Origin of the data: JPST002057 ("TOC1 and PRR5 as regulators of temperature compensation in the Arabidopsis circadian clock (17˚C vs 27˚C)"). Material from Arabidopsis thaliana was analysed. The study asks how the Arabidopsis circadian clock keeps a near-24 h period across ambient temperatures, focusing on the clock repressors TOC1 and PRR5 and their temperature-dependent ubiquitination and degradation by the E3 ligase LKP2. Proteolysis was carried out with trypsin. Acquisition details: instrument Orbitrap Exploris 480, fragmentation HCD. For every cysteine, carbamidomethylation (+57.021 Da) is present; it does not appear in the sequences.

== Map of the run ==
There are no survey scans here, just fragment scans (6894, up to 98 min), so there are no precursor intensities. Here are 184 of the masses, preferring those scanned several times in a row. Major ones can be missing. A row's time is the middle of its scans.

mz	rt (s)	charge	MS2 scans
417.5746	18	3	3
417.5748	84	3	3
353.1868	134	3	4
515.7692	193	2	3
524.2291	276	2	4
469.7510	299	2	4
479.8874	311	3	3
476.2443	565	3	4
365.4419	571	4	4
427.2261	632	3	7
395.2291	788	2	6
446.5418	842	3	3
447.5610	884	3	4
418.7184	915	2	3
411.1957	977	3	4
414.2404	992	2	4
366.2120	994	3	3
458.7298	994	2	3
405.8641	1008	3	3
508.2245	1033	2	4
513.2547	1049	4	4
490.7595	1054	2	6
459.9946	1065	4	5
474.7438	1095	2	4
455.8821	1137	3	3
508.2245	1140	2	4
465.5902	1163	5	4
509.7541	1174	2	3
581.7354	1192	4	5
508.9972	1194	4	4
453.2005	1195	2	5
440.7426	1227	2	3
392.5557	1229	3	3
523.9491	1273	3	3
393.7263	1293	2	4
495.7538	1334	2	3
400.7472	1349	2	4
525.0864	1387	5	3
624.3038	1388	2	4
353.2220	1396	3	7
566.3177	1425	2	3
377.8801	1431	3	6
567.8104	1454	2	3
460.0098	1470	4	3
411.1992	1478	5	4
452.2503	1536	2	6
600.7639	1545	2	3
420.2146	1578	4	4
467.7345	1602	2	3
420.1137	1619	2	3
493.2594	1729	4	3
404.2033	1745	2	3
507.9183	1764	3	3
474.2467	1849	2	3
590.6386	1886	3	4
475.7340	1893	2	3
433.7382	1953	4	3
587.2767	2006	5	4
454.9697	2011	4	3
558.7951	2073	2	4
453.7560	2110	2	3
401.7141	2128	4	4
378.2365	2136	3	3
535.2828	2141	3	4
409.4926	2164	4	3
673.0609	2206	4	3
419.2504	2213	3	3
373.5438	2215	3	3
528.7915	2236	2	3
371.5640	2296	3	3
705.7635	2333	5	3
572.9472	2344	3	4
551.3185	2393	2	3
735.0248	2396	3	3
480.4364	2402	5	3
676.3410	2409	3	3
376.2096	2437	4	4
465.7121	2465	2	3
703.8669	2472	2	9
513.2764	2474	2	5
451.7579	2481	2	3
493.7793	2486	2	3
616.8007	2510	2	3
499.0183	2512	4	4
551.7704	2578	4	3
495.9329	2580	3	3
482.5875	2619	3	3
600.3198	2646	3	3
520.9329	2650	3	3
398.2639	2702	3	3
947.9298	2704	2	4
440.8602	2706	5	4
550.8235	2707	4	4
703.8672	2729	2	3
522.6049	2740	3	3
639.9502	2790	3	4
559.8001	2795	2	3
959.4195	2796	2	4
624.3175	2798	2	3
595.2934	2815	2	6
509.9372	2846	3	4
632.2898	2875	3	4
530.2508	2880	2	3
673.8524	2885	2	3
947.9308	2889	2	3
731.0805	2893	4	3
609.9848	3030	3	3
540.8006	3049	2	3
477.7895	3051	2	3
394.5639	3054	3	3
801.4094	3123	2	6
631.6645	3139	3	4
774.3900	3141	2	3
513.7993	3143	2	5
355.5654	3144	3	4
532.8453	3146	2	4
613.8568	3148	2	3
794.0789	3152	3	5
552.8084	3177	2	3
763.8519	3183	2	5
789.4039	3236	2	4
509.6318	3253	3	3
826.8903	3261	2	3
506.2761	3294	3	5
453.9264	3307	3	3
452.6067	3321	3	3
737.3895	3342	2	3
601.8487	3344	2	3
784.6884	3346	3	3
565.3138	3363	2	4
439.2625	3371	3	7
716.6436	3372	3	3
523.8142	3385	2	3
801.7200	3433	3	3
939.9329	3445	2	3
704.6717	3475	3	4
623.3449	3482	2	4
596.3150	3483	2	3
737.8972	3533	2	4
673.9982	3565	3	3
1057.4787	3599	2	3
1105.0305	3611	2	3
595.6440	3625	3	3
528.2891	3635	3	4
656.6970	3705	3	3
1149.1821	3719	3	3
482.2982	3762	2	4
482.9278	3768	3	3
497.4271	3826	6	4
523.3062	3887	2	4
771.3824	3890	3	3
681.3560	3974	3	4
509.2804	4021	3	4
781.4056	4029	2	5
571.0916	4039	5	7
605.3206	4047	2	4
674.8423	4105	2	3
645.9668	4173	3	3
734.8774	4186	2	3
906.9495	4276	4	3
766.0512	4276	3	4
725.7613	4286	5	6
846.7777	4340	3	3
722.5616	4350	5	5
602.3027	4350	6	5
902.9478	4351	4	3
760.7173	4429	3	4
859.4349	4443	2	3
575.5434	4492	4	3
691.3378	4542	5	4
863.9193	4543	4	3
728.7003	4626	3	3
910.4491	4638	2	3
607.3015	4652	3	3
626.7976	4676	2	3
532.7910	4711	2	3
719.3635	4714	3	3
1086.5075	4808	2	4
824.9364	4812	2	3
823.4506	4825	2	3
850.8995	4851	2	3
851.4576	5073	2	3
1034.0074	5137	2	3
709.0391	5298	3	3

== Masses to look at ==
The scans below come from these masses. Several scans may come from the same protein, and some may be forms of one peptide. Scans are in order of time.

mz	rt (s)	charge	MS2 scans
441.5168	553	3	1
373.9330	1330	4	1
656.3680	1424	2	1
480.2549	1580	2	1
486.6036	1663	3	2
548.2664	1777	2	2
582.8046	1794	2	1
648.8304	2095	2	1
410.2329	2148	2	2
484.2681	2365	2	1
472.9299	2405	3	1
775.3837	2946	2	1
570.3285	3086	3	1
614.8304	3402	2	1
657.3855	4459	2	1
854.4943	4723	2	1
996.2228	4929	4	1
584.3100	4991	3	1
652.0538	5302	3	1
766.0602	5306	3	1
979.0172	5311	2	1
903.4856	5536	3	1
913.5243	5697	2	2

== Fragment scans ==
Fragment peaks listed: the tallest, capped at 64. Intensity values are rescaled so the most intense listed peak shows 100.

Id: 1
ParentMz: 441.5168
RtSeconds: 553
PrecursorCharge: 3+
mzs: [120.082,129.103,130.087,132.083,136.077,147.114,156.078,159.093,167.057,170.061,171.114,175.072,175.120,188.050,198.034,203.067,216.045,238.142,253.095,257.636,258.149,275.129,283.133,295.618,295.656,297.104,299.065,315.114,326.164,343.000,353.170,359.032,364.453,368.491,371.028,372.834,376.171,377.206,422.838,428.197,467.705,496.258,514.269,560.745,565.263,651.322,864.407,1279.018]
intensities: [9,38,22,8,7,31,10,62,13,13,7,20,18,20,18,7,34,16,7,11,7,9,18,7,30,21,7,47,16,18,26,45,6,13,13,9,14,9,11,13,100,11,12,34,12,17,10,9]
Possible identities:
1. DSWGGDDDRGSR [99%]
Assignments: 159.09 is Imm-W, 175.07 is a2, 175.12 is y1, 203.07 is b2, 238.14 is y4^2, 295.66 is y5^2, 353.17 is y6^2, 467.71 is y9^2, 560.75 is y10^2

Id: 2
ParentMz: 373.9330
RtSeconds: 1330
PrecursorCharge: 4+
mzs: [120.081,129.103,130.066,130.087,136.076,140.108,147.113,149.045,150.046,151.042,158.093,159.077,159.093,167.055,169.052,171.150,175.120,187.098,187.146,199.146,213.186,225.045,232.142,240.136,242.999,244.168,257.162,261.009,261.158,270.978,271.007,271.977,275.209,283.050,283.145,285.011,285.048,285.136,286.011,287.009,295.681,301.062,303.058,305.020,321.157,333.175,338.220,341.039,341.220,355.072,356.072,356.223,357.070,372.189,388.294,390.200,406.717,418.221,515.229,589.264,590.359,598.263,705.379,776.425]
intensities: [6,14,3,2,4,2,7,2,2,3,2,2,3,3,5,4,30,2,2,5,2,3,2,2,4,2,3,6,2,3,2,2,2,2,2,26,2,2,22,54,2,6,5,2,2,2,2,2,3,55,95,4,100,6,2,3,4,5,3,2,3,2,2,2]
Possible identities:
1. AFHETMADSDLKK [90%]
Assignments: 120.08 is Imm-F, 129.10 is y1-H2O, 130.09 is y1-NH3, 147.11 is y1, 275.21 is y2, 295.68 is y5^2, 388.29 is y3, 590.36 is y5, 705.38 is y6, 776.43 is y7

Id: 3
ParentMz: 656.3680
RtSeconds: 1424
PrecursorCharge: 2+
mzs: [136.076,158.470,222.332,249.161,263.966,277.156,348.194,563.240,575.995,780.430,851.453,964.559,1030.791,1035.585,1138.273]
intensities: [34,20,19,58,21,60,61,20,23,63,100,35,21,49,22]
Possible identities:
1. LYAIATTSTSKR [90%]
Assignments: 136.08 is Imm-Y, 249.16 is a2, 277.16 is b2, 348.19 is b3, 780.43 is y7, 851.45 is y8, 964.56 is y9, 1035.59 is y10

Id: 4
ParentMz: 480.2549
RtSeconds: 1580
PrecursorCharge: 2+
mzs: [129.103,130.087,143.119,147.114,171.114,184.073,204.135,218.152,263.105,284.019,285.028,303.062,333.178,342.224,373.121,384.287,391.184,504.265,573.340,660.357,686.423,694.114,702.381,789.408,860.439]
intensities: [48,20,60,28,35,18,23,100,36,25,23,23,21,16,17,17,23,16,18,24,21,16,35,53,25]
Possible identities:
1. VAEGVLDEK [99%]
Assignments: 129.10 is y1-H2O, 130.09 is y1-NH3, 143.12 is a2, 147.11 is y1, 171.11 is b2, 391.18 is y3, 504.27 is y4, 660.36 is y6, 789.41 is y7, 860.44 is y8

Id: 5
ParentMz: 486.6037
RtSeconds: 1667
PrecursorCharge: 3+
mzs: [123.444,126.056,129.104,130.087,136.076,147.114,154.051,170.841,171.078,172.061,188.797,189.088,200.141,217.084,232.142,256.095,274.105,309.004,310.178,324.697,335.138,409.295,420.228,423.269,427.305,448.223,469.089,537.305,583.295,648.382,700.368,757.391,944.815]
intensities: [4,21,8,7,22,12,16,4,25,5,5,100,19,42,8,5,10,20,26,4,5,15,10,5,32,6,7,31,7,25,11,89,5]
Possible identities: no reliable match

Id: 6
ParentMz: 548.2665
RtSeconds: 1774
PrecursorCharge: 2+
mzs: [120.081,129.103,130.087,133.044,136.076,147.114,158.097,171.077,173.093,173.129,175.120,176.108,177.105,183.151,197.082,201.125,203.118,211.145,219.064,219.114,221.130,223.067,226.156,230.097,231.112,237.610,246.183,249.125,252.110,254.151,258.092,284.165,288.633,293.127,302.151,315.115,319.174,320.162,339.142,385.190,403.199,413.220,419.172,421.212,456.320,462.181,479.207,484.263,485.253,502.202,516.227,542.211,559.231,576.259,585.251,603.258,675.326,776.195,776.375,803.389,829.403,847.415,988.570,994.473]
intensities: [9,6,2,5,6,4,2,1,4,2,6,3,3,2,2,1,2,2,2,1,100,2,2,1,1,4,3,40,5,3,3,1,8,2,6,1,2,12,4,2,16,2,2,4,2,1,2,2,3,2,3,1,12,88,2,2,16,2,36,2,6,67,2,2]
Possible identities:
1. TFATVPCGSR [99%]
Assignments: 120.08 is Imm-F, 133.04 is Imm-C(cam), 173.09 is internal AT, 173.13 is internal TV-CO, 175.12 is y1, 201.13 is internal TV, 219.11 is internal FA, 221.13 is a2, 230.10 is internal PC-CO, 231.11 is b2-H2O, 249.13 is b2, 258.09 is internal PC, 288.63 is y5^2, 302.15 is b3-H2O, 315.12 is internal PCG, 319.17 is y3, 320.16 is b3, 403.20 is b4-H2O, 421.21 is b4, 462.18 is y4-NH3, 479.21 is y4, 559.23 is y5-NH3, 576.26 is y5, 675.33 is y6, 776.38 is y7, 829.40 is y8-H2O, 847.42 is y8, 994.47 is y9

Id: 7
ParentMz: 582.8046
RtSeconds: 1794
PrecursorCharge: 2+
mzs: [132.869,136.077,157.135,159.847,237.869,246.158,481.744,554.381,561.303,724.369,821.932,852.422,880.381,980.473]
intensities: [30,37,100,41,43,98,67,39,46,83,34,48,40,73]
Possible identities:
1. AIQQYTVDAR [99%]
Assignments: 136.08 is Imm-Y, 157.14 is a2, 246.16 is y2, 481.74 is y8-H2O^2, 561.30 is y5, 724.37 is y6, 852.42 is y7, 980.47 is y8

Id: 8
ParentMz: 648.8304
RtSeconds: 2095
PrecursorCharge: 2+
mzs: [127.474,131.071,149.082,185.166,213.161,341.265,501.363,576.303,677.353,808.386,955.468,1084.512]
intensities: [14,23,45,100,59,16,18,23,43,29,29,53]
Possible identities:
1. LVEFMTGKEDK [99%]
Assignments: 185.17 is a2, 213.16 is b2, 576.30 is y5, 677.35 is y6, 808.39 is y7, 955.47 is y8, 1084.51 is y9

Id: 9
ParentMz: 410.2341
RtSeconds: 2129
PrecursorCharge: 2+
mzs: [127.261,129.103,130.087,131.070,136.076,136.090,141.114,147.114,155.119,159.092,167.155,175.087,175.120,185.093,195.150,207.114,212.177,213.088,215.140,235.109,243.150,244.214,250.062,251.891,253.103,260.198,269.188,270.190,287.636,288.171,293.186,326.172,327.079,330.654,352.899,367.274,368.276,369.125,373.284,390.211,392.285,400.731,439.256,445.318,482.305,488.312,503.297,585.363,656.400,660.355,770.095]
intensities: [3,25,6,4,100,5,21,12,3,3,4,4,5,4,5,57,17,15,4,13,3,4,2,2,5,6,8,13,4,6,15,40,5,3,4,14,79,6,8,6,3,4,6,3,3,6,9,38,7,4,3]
Possible identities:
1. YAPDLIK [99%]
Assignments: 129.10 is y1-H2O, 130.09 is y1-NH3, 136.08 is Imm-Y, 147.11 is y1, 185.09 is internal PD-CO, 207.11 is a2, 213.09 is internal PD, 235.11 is b2, 260.20 is y2, 293.19 is y5^2, 326.17 is internal PDL, 373.28 is y3, 439.26 is internal PDLI, 488.31 is y4, 585.36 is y5, 656.40 is y6

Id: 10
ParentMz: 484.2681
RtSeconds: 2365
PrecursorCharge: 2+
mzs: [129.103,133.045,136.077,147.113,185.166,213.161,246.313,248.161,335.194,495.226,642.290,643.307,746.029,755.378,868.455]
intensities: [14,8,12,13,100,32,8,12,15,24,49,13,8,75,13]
Possible identities:
1. VIIFCSTK [99%]
Assignments: 129.10 is y1-H2O, 133.05 is Imm-C(cam), 147.11 is y1, 185.17 is a2, 213.16 is b2, 248.16 is y2, 335.19 is y3, 495.23 is y4, 642.29 is y5, 755.38 is y6, 868.46 is y7

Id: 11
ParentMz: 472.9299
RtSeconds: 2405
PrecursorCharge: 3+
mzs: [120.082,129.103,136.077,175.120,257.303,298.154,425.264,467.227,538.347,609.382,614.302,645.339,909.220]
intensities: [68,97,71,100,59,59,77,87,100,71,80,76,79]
Possible identities:
1. NTGKPFYAILHR [90%]
Assignments: 120.08 is Imm-F, 136.08 is Imm-Y, 175.12 is y1, 425.26 is y3, 538.35 is y4, 609.38 is y5, 645.34 is b6

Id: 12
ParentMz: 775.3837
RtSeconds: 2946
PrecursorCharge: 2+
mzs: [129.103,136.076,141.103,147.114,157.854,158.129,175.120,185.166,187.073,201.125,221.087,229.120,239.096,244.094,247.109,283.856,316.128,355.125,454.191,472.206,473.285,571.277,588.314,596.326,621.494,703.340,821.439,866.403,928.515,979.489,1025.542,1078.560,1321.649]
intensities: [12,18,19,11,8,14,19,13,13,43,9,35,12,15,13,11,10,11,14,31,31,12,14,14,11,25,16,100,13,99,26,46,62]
Possible identities:
1. VEGGEVIYDDQGLR [90%]
Assignments: 136.08 is Imm-Y, 175.12 is y1, 187.07 is internal EG, 201.13 is a2, 229.12 is b2, 244.09 is internal DQ, 454.19 is b5-H2O, 472.21 is b5, 473.29 is y4, 571.28 is b6, 588.31 is y5, 703.34 is y6, 866.40 is y7, 979.49 is y8, 1078.56 is y9, 1321.65 is y12

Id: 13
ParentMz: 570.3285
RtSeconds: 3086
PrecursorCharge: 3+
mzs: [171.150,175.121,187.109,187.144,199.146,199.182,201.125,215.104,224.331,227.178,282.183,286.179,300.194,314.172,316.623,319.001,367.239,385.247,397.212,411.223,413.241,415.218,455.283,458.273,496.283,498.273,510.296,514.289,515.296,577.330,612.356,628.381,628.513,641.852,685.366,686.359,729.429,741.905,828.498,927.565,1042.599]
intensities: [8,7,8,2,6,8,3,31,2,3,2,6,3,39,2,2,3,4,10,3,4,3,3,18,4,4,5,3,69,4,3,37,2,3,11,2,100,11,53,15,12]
Possible identities: no confident match

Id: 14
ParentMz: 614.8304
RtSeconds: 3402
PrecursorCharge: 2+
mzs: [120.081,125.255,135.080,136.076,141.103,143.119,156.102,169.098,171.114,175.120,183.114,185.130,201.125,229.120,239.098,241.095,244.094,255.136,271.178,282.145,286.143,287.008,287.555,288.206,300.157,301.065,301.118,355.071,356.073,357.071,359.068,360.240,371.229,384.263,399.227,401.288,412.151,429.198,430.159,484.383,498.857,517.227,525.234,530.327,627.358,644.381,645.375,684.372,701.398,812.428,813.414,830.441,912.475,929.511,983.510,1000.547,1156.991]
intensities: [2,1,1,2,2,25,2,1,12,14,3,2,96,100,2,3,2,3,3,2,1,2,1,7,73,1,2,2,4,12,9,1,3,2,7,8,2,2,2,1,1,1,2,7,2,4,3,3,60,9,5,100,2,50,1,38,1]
Possible identities:
1. DLAVEGNEIIR [99%]
Assignments: 143.12 is internal AV-CO, 171.11 is internal AV, 175.12 is y1, 185.13 is internal LA, 201.13 is a2, 229.12 is b2, 244.09 is internal NE, 271.18 is y2-NH3, 282.15 is b3-H2O, 286.14 is internal VEG, 288.21 is y2, 300.16 is b3, 301.12 is internal EGN, 371.23 is a4, 384.26 is y3-NH3, 399.23 is b4, 401.29 is y3, 430.16 is internal EGNE, 530.33 is y4, 644.38 is y5, 684.37 is y6-NH3, 701.40 is y6, 812.43 is y7-H2O, 813.41 is y7-NH3, 830.44 is y7, 912.48 is y8-NH3, 929.51 is y8, 1000.55 is y9

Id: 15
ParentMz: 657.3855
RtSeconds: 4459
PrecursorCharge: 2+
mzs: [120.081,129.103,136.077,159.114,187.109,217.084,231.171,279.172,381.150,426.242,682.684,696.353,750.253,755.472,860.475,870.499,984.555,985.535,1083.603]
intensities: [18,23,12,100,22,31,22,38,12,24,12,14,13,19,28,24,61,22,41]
Possible identities:
1. KITEALVDNVVL [90%]
Assignments: 231.17 is y2, 755.47 is b7, 870.50 is b8, 984.56 is b9, 1083.60 is b10

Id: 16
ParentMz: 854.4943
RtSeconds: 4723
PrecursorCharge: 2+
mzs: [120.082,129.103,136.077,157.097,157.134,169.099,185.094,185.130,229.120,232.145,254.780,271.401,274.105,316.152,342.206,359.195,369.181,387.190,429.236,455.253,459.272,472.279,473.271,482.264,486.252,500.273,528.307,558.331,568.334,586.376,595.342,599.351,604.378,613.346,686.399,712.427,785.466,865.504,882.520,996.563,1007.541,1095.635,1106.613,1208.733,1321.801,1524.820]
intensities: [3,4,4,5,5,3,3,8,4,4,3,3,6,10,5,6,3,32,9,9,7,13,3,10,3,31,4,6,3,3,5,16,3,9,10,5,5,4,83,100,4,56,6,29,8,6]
Possible identities:
1. IASDLLVNPVQVNIGR [99%]
Assignments: 157.13 is a2, 185.13 is b2, 229.12 is internal DL, 232.15 is y2, 274.11 is internal ASD, 316.15 is internal SDL, 342.21 is internal DLL, 359.20 is a4, 369.18 is b4-H2O, 387.19 is b4, 429.24 is internal SDLL, 459.27 is y4, 472.28 is a5, 482.26 is b5-H2O, 500.27 is b5, 595.34 is b6-H2O, 686.40 is y6, 712.43 is b7, 785.47 is y7, 882.52 is y8, 996.56 is y9, 1095.64 is y10, 1321.80 is y12

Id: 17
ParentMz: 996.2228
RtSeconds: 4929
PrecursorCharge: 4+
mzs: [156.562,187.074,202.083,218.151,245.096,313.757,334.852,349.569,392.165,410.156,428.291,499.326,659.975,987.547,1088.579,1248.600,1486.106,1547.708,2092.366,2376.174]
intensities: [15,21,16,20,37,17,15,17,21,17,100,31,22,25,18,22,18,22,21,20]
Possible identities:
1. DAPM(ox)FVVGVNEHEYKSDLDIVSNASCTTNCLAPLAK [60%]
Assignments: 187.07 is b2, 202.08 is internal SN, 218.15 is y2, 245.10 is internal PM(ox), 392.17 is internal PM(ox)F, 428.29 is y4, 499.33 is y5, 987.55 is y9, 1088.58 is y10, 1248.60 is y11

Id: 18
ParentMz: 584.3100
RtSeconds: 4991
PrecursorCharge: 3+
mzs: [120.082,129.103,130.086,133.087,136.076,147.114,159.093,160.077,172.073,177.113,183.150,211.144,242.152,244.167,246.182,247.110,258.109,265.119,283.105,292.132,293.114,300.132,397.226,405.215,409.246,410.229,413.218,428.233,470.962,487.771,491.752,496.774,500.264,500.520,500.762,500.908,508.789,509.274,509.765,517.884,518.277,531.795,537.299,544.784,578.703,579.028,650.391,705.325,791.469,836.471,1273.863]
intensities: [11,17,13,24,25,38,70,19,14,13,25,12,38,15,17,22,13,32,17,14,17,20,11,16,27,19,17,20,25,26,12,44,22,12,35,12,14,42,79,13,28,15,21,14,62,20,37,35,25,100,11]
Possible identities:
1. EYLQGNPLWLQYVK [99%]
Assignments: 129.10 is y1-H2O, 130.09 is y1-NH3, 136.08 is Imm-Y, 147.11 is y1, 159.09 is Imm-W, 246.18 is y2, 265.12 is a2, 293.11 is b2, 300.13 is internal QGN, 397.23 is internal PLW, 405.22 is internal YLQ, 409.25 is y3, 410.23 is y6-NH3^2, 413.22 is internal LQGN, 428.23 is internal WLQ, 650.39 is y5, 705.33 is b6, 836.47 is y6

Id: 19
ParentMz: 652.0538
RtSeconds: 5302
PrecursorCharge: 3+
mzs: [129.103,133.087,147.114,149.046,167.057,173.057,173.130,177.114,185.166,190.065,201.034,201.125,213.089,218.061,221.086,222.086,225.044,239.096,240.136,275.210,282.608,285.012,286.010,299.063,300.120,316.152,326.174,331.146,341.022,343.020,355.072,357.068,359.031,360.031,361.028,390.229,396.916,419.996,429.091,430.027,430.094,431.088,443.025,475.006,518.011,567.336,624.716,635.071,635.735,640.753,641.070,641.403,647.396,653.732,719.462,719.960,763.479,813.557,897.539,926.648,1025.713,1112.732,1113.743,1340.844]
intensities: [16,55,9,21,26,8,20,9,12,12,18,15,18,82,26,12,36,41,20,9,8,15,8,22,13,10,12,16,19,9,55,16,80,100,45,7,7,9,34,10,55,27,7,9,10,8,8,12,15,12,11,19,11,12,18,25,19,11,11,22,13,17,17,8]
Possible identities:
1. GCIVSPDLSVLNLVIVKK [99%]
Assignments: 129.10 is y1-H2O, 147.11 is y1, 190.07 is a2, 218.06 is b2, 275.21 is y2, 331.15 is b3, 719.46 is y13^2, 719.96 is y13^2 13C, 813.56 is y7, 926.65 is y8, 1025.71 is y9, 1340.84 is y12

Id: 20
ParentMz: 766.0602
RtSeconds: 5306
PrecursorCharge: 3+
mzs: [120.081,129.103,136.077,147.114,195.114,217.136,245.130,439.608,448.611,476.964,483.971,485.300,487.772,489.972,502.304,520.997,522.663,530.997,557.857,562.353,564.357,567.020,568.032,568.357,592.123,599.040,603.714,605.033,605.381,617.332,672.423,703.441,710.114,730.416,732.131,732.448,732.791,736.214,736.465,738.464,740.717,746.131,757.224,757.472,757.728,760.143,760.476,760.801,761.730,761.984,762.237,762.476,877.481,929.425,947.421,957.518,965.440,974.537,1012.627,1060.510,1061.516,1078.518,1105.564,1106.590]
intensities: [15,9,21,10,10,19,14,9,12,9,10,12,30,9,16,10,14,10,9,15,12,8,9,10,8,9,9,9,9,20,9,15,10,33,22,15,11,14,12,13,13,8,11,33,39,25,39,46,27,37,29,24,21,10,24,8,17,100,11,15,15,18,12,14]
Possible identities:
1. VGYGAQGSGSTLIMPFLDNQLK [90%]
Assignments: 120.08 is Imm-F, 129.10 is a2, 136.08 is Imm-Y, 147.11 is y1, 487.77 is y8^2, 502.30 is y4, 617.33 is y5, 730.42 is y6, 877.48 is y7, 947.42 is b11-H2O, 957.52 is y8-NH3, 965.44 is b11, 974.54 is y8, 1060.51 is b12-H2O, 1061.52 is b12-NH3, 1078.52 is b12, 1105.56 is y9

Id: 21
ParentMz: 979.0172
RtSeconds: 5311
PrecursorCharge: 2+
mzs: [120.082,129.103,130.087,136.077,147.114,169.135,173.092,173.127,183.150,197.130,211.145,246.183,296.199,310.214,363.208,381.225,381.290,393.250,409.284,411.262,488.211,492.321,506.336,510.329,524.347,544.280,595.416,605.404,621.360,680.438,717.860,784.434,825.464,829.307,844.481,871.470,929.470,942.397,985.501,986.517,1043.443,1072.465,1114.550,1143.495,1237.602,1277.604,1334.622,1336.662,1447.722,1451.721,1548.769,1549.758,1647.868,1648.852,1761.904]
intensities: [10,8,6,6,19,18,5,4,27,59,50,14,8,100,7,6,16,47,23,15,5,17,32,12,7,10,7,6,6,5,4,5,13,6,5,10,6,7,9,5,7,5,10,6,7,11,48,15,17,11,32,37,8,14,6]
Possible identities:
1. VPLVTLGYENSYDIFVK [99%]
Assignments: 120.08 is Imm-F, 129.10 is y1-H2O, 130.09 is y1-NH3, 136.08 is Imm-Y, 147.11 is y1, 169.14 is a2, 183.15 is internal PL-CO, 197.13 is b2, 211.15 is internal PL, 246.18 is y2, 310.21 is b3, 381.29 is a4, 393.25 is y3, 409.28 is b4, 411.26 is internal PLVT, 492.32 is b5-H2O, 506.34 is y4, 510.33 is b5, 524.35 is internal PLVTL, 605.40 is b6-H2O, 621.36 is y5, 680.44 is b7, 784.43 is y6, 871.47 is y7, 929.47 is y16^2, 985.50 is y8, 1114.55 is y9, 1277.60 is y10, 1334.62 is y11, 1336.66 is b12, 1447.72 is y12, 1451.72 is b13, 1548.77 is y13

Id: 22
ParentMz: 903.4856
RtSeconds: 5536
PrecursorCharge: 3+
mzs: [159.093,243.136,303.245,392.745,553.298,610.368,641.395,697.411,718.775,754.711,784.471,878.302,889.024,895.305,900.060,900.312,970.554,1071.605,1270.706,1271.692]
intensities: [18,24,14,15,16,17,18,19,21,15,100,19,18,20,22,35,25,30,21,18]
Possible identities:
1. ELLSAGFPSPTPIQAQTWPIALQSR [60%]
Assignments: 159.09 is Imm-W, 243.14 is b2, 553.30 is b6-H2O, 784.47 is y7, 970.55 is y8, 1071.61 is y9, 1270.71 is y11

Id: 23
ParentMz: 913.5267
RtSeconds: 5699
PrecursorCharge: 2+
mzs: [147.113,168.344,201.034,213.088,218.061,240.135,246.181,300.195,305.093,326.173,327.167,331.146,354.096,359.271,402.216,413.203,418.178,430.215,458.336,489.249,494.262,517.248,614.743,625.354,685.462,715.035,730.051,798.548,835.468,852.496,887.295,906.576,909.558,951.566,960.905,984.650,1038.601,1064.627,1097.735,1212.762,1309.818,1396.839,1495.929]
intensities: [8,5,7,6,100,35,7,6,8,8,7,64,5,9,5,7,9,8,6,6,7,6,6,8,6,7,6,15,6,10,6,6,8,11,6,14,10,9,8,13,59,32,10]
Against scan 19, the neutral mass is about 128.10 Da lighter. The peaks in common include that scan's b2, b3 and y1. Moved by the same mass: that scan's y7 to 685.46 (y6 here), y8 to 798.55 (y7 here), y12 to 1212.76 (y11 here).
Possible identities:
1. GCIVSPDLSVLNLVIVK [99%]
Assignments: 147.11 is y1, 213.09 is internal PD, 218.06 is b2, 246.18 is y2, 300.20 is internal IVS, 326.17 is internal PDL, 331.15 is b3, 359.27 is y3, 402.22 is a4, 413.20 is internal SPDL, 430.22 is b4, 458.34 is y4, 489.25 is a5, 517.25 is b5, 625.35 is internal PDLSVL, 685.46 is y6, 798.55 is y7, 984.65 is y9, 1097.74 is y10, 1212.76 is y11, 1309.82 is y12, 1396.84 is y13, 1495.93 is y14

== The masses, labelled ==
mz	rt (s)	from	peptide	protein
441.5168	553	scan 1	DSWGGDDDRGSR	RH3
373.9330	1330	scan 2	AFHETMADSDLKK	RPN1A
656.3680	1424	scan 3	LYAIATTSTSKR	RH3
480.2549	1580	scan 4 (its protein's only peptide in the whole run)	VAEGVLDEK	PROP1-like PPR domain-containing protein (A0A654ECT9) (rests on one peptide)
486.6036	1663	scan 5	unlabelled	-
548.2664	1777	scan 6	TFATVPCGSR	F15G16.210
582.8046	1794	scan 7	AIQQYTVDAR	PHYD (or a close relative)
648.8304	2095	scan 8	LVEFMTGKEDK	RPL18B
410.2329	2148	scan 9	YAPDLIK	RH40
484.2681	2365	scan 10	VIIFCSTK	RH40 (or a close relative)
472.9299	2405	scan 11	NTGKPFYAILHR	PHYD (or a close relative)
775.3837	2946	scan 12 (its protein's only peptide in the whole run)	VEGGEVIYDDQGLR	DXO1 (rests on one peptide)
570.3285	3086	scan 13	unlabelled	-
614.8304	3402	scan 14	DLAVEGNEIIR	rbcL
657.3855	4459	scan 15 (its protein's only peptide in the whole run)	KITEALVDNVVL	hypothetical protein (A0A7G2FHW9) (rests on one peptide)
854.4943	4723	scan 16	IASDLLVNPVQVNIGR	RH40
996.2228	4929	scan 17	DAPM(ox)FVVGVNEHEYKSDLDIVSNASCTTNCLAPLAK (uncertain)	GAPC2 (or a close relative), if the peptide is right
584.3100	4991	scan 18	EYLQGNPLWLQYVK	RPS9
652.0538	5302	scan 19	GCIVSPDLSVLNLVIVKK	RPS6B (or a close relative)
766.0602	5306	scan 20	VGYGAQGSGSTLIMPFLDNQLK	PBF1
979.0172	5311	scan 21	VPLVTLGYENSYDIFVK	RPS9
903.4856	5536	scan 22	ELLSAGFPSPTPIQAQTWPIALQSR (uncertain)	RH40, if the peptide is right
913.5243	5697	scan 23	GCIVSPDLSVLNLVIVK	RPS6B (or a close relative)

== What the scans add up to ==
- Scans 1 and 3: 2 peptides of DEAD-box ATP-dependent RNA helicase 3, chloroplastic (RH3, Q8L7S8). These scans cover residues 327-338 and 672-683 of its 748 residues.
- Scans 7 and 11: 2 peptides of Phytochrome D (PHYD, P42497). These scans cover residues 59-68 and 199-210 of its 1164 residues. Each could also come from a close relative.
- Scans 9, 10 and 16: 3 peptides of DEAD-box ATP-dependent RNA helicase 40 (RH40, Q9SQV1). These scans cover residues 629-644, 683-690 and 790-796 of its 1088 residues. 1 of the peptides could also come from a close relative. Scan 22 may belong here too.
- Scans 18 and 21: 2 peptides of Small ribosomal subunit protein uS9c (RPS9, Q9XJ27). These scans cover residues 114-144 of its 208 residues.
- Scans 19 and 23: 2 peptides of Small ribosomal subunit protein eS6y (RPS6B, P51430). These scans cover residues 101-118 of its 249 residues. Each could also come from a close relative.